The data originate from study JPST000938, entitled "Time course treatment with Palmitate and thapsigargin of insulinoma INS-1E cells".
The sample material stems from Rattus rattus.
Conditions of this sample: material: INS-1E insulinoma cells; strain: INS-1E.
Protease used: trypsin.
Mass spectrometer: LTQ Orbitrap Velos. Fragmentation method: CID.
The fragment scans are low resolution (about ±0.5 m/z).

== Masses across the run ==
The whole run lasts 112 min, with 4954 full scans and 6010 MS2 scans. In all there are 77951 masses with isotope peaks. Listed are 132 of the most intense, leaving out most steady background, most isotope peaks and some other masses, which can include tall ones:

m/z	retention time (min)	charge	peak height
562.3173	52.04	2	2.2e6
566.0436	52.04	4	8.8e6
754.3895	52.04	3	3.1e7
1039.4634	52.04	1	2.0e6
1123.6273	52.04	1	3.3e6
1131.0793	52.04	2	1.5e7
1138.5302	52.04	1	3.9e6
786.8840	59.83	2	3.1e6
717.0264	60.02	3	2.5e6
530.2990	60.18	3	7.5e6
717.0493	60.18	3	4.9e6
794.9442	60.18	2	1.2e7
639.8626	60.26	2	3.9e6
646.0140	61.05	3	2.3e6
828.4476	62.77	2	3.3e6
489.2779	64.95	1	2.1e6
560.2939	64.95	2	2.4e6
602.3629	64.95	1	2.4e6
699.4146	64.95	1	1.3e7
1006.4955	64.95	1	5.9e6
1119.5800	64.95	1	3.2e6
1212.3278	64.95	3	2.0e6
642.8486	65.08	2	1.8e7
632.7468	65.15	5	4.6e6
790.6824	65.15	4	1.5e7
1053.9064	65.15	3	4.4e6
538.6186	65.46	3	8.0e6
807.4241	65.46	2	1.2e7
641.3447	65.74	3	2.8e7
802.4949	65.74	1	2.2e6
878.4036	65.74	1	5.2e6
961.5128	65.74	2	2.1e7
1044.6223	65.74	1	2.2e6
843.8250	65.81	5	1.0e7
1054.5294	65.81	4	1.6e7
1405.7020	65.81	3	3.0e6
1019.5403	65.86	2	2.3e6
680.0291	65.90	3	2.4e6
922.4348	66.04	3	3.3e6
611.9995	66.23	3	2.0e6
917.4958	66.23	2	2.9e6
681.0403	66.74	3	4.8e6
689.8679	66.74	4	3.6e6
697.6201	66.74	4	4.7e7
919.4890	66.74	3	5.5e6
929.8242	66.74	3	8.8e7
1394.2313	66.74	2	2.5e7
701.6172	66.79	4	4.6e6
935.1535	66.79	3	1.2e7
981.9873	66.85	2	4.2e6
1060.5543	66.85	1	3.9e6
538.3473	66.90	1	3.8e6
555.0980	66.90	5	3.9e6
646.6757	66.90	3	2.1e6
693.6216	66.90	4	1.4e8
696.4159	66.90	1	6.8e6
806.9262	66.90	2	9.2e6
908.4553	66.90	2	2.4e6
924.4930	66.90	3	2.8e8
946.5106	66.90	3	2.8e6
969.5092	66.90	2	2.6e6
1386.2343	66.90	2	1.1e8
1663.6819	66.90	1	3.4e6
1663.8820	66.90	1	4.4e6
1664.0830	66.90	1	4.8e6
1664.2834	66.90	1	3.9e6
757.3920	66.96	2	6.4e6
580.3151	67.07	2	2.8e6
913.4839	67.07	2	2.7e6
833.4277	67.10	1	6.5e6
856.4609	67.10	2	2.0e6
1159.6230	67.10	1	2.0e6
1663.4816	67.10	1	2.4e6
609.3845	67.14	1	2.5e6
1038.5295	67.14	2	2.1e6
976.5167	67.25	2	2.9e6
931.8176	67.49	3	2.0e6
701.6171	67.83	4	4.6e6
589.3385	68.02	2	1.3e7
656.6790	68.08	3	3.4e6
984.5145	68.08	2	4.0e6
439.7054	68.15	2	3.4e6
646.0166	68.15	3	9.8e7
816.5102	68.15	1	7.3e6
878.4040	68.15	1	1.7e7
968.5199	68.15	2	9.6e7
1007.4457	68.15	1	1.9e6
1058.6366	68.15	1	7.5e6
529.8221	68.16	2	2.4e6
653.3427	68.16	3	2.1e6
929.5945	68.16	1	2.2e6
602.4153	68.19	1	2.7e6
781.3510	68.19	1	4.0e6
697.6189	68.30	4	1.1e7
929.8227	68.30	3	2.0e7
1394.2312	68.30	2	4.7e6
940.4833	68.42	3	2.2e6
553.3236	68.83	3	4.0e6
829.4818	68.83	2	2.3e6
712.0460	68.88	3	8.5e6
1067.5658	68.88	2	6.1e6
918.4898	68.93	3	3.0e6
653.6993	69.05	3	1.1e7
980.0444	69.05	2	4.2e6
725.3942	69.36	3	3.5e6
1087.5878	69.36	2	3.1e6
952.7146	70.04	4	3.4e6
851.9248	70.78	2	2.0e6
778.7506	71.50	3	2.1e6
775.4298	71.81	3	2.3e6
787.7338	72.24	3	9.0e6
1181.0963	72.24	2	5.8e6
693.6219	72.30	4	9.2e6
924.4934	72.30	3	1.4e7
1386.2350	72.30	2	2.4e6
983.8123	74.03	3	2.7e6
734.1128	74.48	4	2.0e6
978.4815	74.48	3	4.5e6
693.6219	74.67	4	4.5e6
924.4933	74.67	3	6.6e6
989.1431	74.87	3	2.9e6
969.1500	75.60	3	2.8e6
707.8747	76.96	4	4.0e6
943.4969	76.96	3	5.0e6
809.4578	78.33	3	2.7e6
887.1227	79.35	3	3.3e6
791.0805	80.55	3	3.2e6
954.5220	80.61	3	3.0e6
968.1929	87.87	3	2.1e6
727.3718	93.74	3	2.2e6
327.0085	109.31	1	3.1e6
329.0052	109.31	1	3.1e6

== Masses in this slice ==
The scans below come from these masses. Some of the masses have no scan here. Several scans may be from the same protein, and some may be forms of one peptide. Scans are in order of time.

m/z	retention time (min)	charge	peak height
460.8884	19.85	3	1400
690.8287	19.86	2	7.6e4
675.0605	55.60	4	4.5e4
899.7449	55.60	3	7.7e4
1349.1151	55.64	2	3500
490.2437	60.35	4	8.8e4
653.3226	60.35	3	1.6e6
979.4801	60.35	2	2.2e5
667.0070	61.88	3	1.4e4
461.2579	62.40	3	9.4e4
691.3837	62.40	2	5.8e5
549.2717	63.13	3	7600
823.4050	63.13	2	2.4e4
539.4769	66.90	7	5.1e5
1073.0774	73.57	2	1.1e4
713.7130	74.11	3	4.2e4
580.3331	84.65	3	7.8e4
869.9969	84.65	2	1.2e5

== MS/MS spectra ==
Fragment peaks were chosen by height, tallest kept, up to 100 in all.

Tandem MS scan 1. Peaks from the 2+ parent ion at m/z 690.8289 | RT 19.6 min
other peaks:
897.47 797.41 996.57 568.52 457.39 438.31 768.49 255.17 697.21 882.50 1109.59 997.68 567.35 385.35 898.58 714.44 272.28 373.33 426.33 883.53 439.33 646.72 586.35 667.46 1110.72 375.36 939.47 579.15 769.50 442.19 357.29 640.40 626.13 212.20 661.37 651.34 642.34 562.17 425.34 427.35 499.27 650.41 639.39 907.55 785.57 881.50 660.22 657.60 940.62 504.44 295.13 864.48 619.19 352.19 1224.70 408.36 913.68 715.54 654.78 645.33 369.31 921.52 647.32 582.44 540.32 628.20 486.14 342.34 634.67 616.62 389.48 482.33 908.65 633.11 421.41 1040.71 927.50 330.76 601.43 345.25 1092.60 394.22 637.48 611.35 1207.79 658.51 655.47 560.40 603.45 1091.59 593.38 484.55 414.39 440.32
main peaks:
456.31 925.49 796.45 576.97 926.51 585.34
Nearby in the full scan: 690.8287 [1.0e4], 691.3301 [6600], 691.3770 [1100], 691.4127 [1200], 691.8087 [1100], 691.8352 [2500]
Peak labels: 272.28 y2 +PR, 456.31 y4 +PS, 585.34 y5 +E, 714.44 y6 +E, 882.50 y8 +PA, 939.47 y9 +G, 996.57 y10 +G, 576.97 y11^2 +R, 385.35 b3 +(ac)-ADR, 442.19 b4 +G, 499.27 b5 +G, 667.46 b7 +PA, 796.45 b8 +E, 925.49 b9 +E, 1109.59 b11 +PS, 255.17 y2-NH3, 438.31 y4-H2O, 567.35 y5-H2O, 864.48 y8-H2O, 921.52 y9-H2O, 425.34 b4-NH3, 482.33 b5-NH3, 650.41 b7-NH3, 907.55 b9-H2O, 1091.59 b11-H2O, 1092.60 b11-NH3, 357.29 a3, 414.39 a4, 897.47 a9, 768.49 a8 or y7-NH3, 457.39 y4 isotope, 586.35 y5 isotope, 715.54 y6 isotope, 797.41 b8 isotope, 883.53 y8 isotope, 908.65 b9-H2O isotope, 926.51 b9 isotope, 940.62 y9 isotope, 997.68 y10 isotope, 1110.72 b11 isotope
Proposed peptide: (ac)-ADRGGPAEEPSPR (confident)

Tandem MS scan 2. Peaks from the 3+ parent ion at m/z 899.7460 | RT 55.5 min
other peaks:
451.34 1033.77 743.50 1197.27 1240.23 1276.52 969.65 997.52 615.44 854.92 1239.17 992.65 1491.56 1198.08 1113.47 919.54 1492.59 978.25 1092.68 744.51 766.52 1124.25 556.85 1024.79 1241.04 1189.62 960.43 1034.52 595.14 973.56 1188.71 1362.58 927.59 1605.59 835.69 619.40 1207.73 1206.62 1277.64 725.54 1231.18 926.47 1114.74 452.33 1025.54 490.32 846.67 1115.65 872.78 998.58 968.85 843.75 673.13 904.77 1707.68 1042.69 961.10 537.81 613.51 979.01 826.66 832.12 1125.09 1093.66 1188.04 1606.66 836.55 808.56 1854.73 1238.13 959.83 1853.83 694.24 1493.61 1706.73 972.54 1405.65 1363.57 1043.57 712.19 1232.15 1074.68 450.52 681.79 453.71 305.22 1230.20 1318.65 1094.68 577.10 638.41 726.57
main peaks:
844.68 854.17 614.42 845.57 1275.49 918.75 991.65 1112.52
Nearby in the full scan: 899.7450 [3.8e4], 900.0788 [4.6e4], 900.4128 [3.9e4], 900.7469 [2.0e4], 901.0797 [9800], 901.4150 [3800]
Peak labels: 451.34 y1 +K(itraq8), 614.42 y2 +Y, 743.50 y3 +E, 844.68 y4 +T, 991.65 y5 +F, 1092.68 y6 +T, 1206.62 y7 +N, 490.32 b2 +(itraq8)-GQ, 619.40 b3 +E, 766.52 b4 +M(ox), 926.47 b5 +C(cam), 997.52 b6 +A, 1112.52 b7 +D, 556.85 b7^2, 1275.49 b8 +Y, 638.41 b8^2, 1362.58 b9 +S, 681.79 b9^2, 1491.56 b10 +E, 1706.73 b12 +NT, 854.17 b12^2, 1853.83 b13 +F, 927.59 b13^2, 978.25 b14^2 +T, 1124.25 b16^2 +EY, 725.54 y3-H2O, 973.56 y5-H2O, 1074.68 y6-H2O, 1188.71 y7-H2O, 1189.62 y7-NH3, 918.75 b13-H2O^2, 1033.77 b15-H2O^2, 452.33 y1 isotope, 615.44 y2 isotope, 726.57 y3-H2O isotope, 744.51 y3 isotope, 845.57 y4 isotope, 992.65 y5 isotope, 998.58 b6 isotope, 1093.66 y6 isotope, 1113.47 b7 isotope, 1276.52 b8 isotope, 1363.57 b9 isotope, 1492.59 b10 isotope, 1854.73 b13 isotope
Proposed peptide: (itraq8)-GQEM(ox)C(cam)ADYSENTFTEYK(itraq8) (confident)

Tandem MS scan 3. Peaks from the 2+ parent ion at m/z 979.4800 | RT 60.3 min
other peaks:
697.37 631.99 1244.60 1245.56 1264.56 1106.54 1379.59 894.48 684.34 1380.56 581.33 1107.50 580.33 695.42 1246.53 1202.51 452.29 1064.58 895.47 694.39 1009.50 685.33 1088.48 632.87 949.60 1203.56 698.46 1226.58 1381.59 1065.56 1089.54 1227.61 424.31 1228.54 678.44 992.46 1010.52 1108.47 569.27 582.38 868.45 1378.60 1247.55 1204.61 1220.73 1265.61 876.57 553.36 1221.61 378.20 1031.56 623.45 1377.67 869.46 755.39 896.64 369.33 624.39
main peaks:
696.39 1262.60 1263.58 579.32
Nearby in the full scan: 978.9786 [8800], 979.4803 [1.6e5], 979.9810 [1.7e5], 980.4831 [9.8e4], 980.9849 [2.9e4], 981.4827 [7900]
Peak labels: 579.32 y5, 694.39 y6 +D, 894.48 y8 +AE, 1009.50 y9 +D, 1262.60 y11 +PR, 631.99 y11^2, 452.29 b1 +(itraq8)-F, 581.33 b2 +E, 696.39 b3 +D, 949.60 b5 +PR, 1064.58 b6 +D, 1379.59 b9 +AED, 1244.60 y11-H2O, 424.31 a1, 580.33 y5 isotope, 582.38 b2 isotope, 697.37 b3 isotope, 895.47 y8 isotope, 1010.52 y9 isotope, 1065.56 b6 isotope, 1263.58 y11 isotope, 1380.56 b9 isotope
Proposed peptide: (itraq8)-FEDPRDAEDAIYGR (confident)

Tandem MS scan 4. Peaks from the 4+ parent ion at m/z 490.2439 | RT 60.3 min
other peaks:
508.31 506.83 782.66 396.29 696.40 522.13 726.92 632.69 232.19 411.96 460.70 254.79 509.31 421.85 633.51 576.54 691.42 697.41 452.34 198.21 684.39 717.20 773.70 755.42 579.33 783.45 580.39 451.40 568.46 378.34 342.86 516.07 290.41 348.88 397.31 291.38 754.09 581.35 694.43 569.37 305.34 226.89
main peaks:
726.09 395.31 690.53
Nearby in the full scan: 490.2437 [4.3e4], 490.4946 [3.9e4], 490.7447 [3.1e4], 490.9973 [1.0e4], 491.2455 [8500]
Peak labels: 232.19 y2 +GR, 395.31 y3 +Y, 198.21 y3^2, 508.31 y4 +I, 254.79 y4^2, 452.34 b1 +(itraq8)-F, 696.40 b3 +ED, 690.53 b9^2, 726.09 b10^2 +A, 782.66 b11^2 +I, 396.29 y3 isotope, 509.31 y4 isotope, 697.41 b3 isotope
Proposed peptide: (itraq8)-FEDPRDAEDAIYGR (confident)

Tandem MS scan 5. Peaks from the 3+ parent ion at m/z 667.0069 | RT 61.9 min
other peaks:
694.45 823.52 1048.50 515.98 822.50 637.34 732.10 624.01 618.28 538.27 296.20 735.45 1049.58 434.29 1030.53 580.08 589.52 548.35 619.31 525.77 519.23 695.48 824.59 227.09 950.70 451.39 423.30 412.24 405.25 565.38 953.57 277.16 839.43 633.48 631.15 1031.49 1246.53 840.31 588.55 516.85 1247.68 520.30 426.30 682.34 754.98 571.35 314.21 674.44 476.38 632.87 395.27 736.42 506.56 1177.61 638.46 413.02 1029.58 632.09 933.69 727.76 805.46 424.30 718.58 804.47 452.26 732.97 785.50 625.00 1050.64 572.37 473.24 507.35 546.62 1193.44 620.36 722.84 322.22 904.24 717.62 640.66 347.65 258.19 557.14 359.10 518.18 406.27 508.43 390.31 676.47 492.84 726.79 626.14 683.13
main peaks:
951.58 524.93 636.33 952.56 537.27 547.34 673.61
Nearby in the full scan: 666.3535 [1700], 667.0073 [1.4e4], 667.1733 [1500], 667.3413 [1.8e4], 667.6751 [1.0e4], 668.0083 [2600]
Peak labels: 322.22 y2 +M(ox)R, 423.30 y3 +T, 537.27 y4 +N, 636.33 y5 +V, 735.45 y6 +V, 822.50 y7 +S, 524.93 y9^2 +PE, 434.29 b1 +(itraq8)-E, 547.34 b2 +I, 694.45 b3 +F, 823.52 b4 +E, 1177.61 b7 +QPE, 589.52 b7^2, 632.87 b8^2 +S, 732.10 b10^2 +VV, 405.25 y3-H2O, 519.23 y4-H2O, 618.28 y5-H2O, 676.47 b3-H2O, 624.01 b8-H2O^2, 673.61 b9-H2O^2, 951.58 b5 or y8, 1030.53 y9-H2O or b6-H2O, 1048.50 y9 or b6, 538.27 y4 isotope, 548.35 b2 isotope, 637.34 y5 isotope, 695.48 b3 isotope, 736.42 y6 isotope, 824.59 b4 isotope
Proposed peptide: (itraq8)-EIFEQPESVVNTM(ox)R (confident)

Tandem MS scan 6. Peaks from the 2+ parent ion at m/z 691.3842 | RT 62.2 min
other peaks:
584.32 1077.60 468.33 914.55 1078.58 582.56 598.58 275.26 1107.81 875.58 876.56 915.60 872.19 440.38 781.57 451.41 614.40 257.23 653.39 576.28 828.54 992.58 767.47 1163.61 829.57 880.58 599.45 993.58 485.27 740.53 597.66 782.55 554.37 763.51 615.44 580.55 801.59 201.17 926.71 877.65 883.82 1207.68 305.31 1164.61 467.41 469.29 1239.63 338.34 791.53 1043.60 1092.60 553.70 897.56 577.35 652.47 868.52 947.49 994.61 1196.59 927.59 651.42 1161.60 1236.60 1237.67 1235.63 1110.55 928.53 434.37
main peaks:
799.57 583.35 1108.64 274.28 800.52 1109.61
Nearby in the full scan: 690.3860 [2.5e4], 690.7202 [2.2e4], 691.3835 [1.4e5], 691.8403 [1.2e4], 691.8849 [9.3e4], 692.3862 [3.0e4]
Peak labels: 274.28 y2 +VR, 799.57 y7, 914.55 y8 +D, 468.33 b1 +(itraq8)-Y, 583.35 b2 +D, 767.47 b4 +PS, 880.58 b5 +L, 1108.64 b7 +LD, 257.23 y2-NH3, 781.57 y7-H2O, 440.38 a1, 469.29 b1 isotope, 584.32 b2 isotope, 800.52 y7 isotope, 915.60 y8 isotope, 1109.61 b7 isotope
Proposed peptide: (itraq8)-YDPSLLDVR (confident)

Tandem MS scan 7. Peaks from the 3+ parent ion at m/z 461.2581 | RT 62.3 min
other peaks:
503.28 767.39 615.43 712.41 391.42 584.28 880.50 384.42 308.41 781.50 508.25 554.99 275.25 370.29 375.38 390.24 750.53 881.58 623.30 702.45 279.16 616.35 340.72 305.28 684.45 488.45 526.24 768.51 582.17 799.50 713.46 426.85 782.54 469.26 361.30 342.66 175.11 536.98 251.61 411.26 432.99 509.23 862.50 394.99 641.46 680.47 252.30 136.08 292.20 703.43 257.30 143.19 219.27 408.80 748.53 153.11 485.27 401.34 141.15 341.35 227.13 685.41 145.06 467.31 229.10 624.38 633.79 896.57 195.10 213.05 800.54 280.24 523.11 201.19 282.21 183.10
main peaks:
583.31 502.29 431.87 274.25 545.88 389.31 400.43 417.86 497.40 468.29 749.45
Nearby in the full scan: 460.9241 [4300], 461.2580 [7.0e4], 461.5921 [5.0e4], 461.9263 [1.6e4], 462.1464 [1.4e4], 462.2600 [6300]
The same neutral mass as scan 6, at another charge and at about the same time. Shared peaks include scan 6's b1, b2, b4, b5, y2 and y7.
Peak labels: 175.11 y1 +R, 274.25 y2 +V, 389.31 y3 +D, 502.29 y4 +L, 251.61 y4^2, 615.43 y5 +L, 308.41 y5^2, 702.45 y6 +S, 799.50 y7 +P, 400.43 y7^2, 468.29 b1 +(itraq8)-Y, 583.31 b2 +D, 680.47 b3 +P, 767.39 b4 +S, 384.42 b4^2, 880.50 b5 +L, 497.40 b6^2 +L, 554.99 b7^2 +D, 684.45 y6-H2O, 781.50 y7-H2O, 391.42 y7-H2O^2, 749.45 b4-H2O, 375.38 b4-H2O^2, 862.50 b5-H2O, 431.87 b5-H2O^2, 545.88 b7-H2O^2, 136.08 Y immonium, 390.24 y3 isotope, 469.26 b1 isotope, 503.28 y4 isotope, 584.28 b2 isotope, 616.35 y5 isotope, 685.41 y6-H2O isotope, 703.43 y6 isotope, 750.53 b4-H2O isotope, 768.51 b4 isotope, 782.54 y7-H2O isotope, 800.54 y7 isotope, 881.58 b5 isotope
Proposed peptide: (itraq8)-YDPSLLDVR (confident)

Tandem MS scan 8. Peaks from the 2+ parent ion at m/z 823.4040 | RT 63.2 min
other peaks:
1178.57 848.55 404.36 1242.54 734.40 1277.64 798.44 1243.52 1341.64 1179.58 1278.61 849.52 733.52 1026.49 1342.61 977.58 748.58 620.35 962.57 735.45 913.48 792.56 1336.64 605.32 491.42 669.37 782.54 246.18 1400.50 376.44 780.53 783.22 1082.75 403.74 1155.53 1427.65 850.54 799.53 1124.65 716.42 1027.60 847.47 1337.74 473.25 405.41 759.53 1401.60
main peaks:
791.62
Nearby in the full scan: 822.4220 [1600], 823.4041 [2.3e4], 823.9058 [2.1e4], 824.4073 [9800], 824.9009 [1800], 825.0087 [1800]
Peak labels: 246.18 y2 +AR, 798.44 y6, 913.48 y7 +D, 1026.49 y8 +I, 1242.54 y10 +SE, 404.36 b1 +(itraq8)-V, 491.42 b2 +S, 620.35 b3 +E, 733.52 b4 +I, 848.55 b5 +D, 977.58 b6 +E, 1124.65 b7 +M(ox), 405.41 b1 isotope, 799.53 y6 isotope, 849.52 b5 isotope, 1027.60 y8 isotope, 1243.52 y10 isotope
Proposed peptide: (itraq8)-VSEIDEM(ox)FEAR (confident)

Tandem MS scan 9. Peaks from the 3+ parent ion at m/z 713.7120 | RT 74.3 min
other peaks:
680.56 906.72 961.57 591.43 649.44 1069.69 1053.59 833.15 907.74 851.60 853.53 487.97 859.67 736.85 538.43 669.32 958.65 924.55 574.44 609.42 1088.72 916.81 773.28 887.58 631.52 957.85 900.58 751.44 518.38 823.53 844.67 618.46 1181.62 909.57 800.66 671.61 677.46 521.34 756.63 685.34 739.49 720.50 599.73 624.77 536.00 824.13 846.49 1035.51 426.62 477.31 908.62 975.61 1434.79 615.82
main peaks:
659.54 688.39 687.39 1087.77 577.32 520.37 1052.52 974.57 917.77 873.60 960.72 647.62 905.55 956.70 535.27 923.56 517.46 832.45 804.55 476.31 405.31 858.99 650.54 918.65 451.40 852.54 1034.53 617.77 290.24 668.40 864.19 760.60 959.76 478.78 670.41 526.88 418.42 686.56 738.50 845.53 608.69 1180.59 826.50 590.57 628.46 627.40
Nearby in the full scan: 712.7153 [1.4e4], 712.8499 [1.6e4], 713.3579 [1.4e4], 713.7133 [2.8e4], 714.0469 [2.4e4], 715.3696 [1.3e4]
Peak labels: 290.24 y2 +DR, 405.31 y3 +D, 476.31 y4 +A, 577.32 y5 +T, 804.55 y7 +VQ, 905.55 y8 +T, 1052.52 y9 +M(ox), 526.88 y9^2, 418.42 b1 +(itraq8)-I, 517.46 b2 +V, 631.52 b3 +N, 760.60 b4 +E, 873.60 b5 +L, 1087.77 b7 +TL, 668.40 b9^2 +M(ox)T, 832.45 b12^2 +VQT, 956.70 b6-H2O, 659.54 b9-H2O^2, 823.53 b12-H2O^2, 916.81 b14-H2O^2, 477.31 y4 isotope, 518.38 b2 isotope, 906.72 y8 isotope, 957.85 b6-H2O isotope, 1053.59 y9 isotope, 1088.72 b7 isotope
Proposed peptide: (itraq8)-IVNELTLM(ox)TVQTADDR (confident)

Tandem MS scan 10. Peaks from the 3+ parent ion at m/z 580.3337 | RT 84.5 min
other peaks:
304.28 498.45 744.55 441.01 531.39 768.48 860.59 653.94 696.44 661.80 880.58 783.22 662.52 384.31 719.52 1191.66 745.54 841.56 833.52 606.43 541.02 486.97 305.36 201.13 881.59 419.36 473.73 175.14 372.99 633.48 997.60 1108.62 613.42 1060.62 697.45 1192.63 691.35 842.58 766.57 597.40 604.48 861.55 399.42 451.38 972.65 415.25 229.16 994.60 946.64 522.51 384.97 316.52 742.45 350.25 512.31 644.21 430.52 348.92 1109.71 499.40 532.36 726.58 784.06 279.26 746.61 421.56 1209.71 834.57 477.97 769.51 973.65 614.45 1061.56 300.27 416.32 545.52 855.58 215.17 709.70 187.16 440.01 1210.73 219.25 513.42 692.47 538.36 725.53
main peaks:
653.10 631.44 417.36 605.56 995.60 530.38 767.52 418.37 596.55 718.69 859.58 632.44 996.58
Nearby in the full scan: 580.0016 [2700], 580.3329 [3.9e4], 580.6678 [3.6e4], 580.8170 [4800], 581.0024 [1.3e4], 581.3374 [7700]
Peak labels: 175.14 y1 +R, 304.28 y2 +E, 417.36 y3 +I, 530.38 y4 +L, 631.44 y5 +T, 744.55 y6 +I, 372.99 y6^2, 859.58 y7 +D, 430.52 y7^2, 972.65 y8 +L, 486.97 y8^2, 522.51 y9^2 +A, 696.44 b3 +(itraq8)-IYD, 767.52 b4 +A, 384.31 b4^2, 880.58 b5 +L, 441.01 b5^2, 995.60 b6 +D, 498.45 b6^2, 1108.62 b7 +I, 1209.71 b8 +T, 605.56 b8^2, 718.69 b10^2 +LI, 783.22 b11^2 +E, 613.42 y5-H2O, 841.56 y7-H2O, 596.55 b8-H2O^2, 653.10 b9-H2O^2, 661.80 b9^2 or y11^2, 531.39 y4 isotope, 614.45 y5-H2O isotope, 632.44 y5 isotope, 697.45 b3 isotope, 745.54 y6 isotope, 768.48 b4 isotope, 842.58 y7-H2O isotope, 860.59 y7 isotope, 881.59 b5 isotope, 973.65 y8 isotope, 996.58 b6 isotope, 1109.71 b7 isotope, 1210.73 b8 isotope
Proposed peptide: (itraq8)-IYDALDITLIER (confident)

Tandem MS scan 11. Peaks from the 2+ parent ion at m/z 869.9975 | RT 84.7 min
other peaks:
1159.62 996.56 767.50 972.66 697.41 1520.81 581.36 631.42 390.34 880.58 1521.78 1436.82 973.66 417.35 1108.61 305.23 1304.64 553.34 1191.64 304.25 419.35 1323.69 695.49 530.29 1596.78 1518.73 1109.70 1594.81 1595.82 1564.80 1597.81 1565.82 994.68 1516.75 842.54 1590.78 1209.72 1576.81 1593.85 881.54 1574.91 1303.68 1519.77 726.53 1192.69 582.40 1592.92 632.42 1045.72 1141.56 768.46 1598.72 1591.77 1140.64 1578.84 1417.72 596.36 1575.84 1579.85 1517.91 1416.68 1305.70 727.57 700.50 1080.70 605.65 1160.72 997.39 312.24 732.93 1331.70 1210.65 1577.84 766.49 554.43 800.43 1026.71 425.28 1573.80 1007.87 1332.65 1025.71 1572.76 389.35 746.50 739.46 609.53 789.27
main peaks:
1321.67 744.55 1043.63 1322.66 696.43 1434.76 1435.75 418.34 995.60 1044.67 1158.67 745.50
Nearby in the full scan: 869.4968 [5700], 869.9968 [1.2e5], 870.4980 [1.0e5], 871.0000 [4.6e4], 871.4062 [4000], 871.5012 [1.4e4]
Same neutral mass as scan 10, at another charge and at about the same time. Recurring here: that scan's b7, b8, y2, y3, y4, y5, y6 and y8.
Peak labels: 304.25 y2 +ER, 417.35 y3 +I, 530.29 y4 +L, 631.42 y5 +T, 744.55 y6 +I, 972.66 y8 +LD, 1043.63 y9 +A, 1158.67 y10 +D, 1321.67 y11 +Y, 418.34 b1 +(itraq8)-I, 581.36 b2 +Y, 696.43 b3 +D, 767.50 b4 +A, 880.58 b5 +L, 995.60 b6 +D, 1108.61 b7 +I, 1209.72 b8 +T, 1564.80 b11 +LIE, 726.53 y6-H2O, 842.54 y7-NH3, 1140.64 y10-H2O, 1141.56 y10-NH3, 1303.68 y11-H2O, 1191.64 b8-H2O, 390.34 a1, 553.34 a2, 419.35 b1 isotope, 582.40 b2 isotope, 632.42 y5 isotope, 697.41 b3 isotope, 727.57 y6-H2O isotope, 745.50 y6 isotope, 768.46 b4 isotope, 881.54 b5 isotope, 973.66 y8 isotope, 996.56 b6 isotope, 1044.67 y9 isotope, 1109.70 b7 isotope, 1159.62 y10 isotope, 1192.69 b8-H2O isotope, 1210.65 b8 isotope, 1322.66 y11 isotope, 1565.82 b11 isotope
Proposed peptide: (itraq8)-IYDALDITLIER (confident)

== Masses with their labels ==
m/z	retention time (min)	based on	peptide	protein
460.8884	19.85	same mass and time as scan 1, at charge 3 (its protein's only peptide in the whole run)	(ac)-ADRGGPAEEPSPR	Tmem245 (rests on one peptide)
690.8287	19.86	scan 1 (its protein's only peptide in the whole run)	(ac)-ADRGGPAEEPSPR	Tmem245 (rests on one peptide)
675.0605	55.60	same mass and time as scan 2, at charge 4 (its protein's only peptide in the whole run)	(itraq8)-GQEM(ox)C(cam)ADYSENTFTEYK(itraq8)	Gc (rests on one peptide)
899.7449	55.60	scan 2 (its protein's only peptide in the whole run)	(itraq8)-GQEM(ox)C(cam)ADYSENTFTEYK(itraq8)	Gc (rests on one peptide)
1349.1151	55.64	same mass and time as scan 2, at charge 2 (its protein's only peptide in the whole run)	(itraq8)-GQEM(ox)C(cam)ADYSENTFTEYK(itraq8)	Gc (rests on one peptide)
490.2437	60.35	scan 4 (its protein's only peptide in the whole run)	(itraq8)-FEDPRDAEDAIYGR	Srsf9 (rests on one peptide)
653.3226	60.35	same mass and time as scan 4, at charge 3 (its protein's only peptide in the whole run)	(itraq8)-FEDPRDAEDAIYGR	Srsf9 (rests on one peptide)
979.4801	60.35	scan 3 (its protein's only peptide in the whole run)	(itraq8)-FEDPRDAEDAIYGR	Srsf9 (rests on one peptide)
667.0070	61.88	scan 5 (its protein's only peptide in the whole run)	(itraq8)-EIFEQPESVVNTM(ox)R	Gfpt1 (rests on one peptide)
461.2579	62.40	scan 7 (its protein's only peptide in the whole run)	(itraq8)-YDPSLLDVR	Ca8 (rests on one peptide)
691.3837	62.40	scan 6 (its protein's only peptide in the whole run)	(itraq8)-YDPSLLDVR	Ca8 (rests on one peptide)
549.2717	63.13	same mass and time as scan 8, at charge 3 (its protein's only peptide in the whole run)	(itraq8)-VSEIDEM(ox)FEAR	Abca5 (rests on one peptide)
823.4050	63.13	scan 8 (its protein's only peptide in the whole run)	(itraq8)-VSEIDEM(ox)FEAR	Abca5 (rests on one peptide)
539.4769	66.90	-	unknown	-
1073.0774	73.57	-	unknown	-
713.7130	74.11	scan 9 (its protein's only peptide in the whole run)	(itraq8)-IVNELTLM(ox)TVQTADDR	Inpp5b (rests on one peptide)
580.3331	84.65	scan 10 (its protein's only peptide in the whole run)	(itraq8)-IYDALDITLIER	Rars1 (rests on one peptide)
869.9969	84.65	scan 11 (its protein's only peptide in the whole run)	(itraq8)-IYDALDITLIER	Rars1 (rests on one peptide)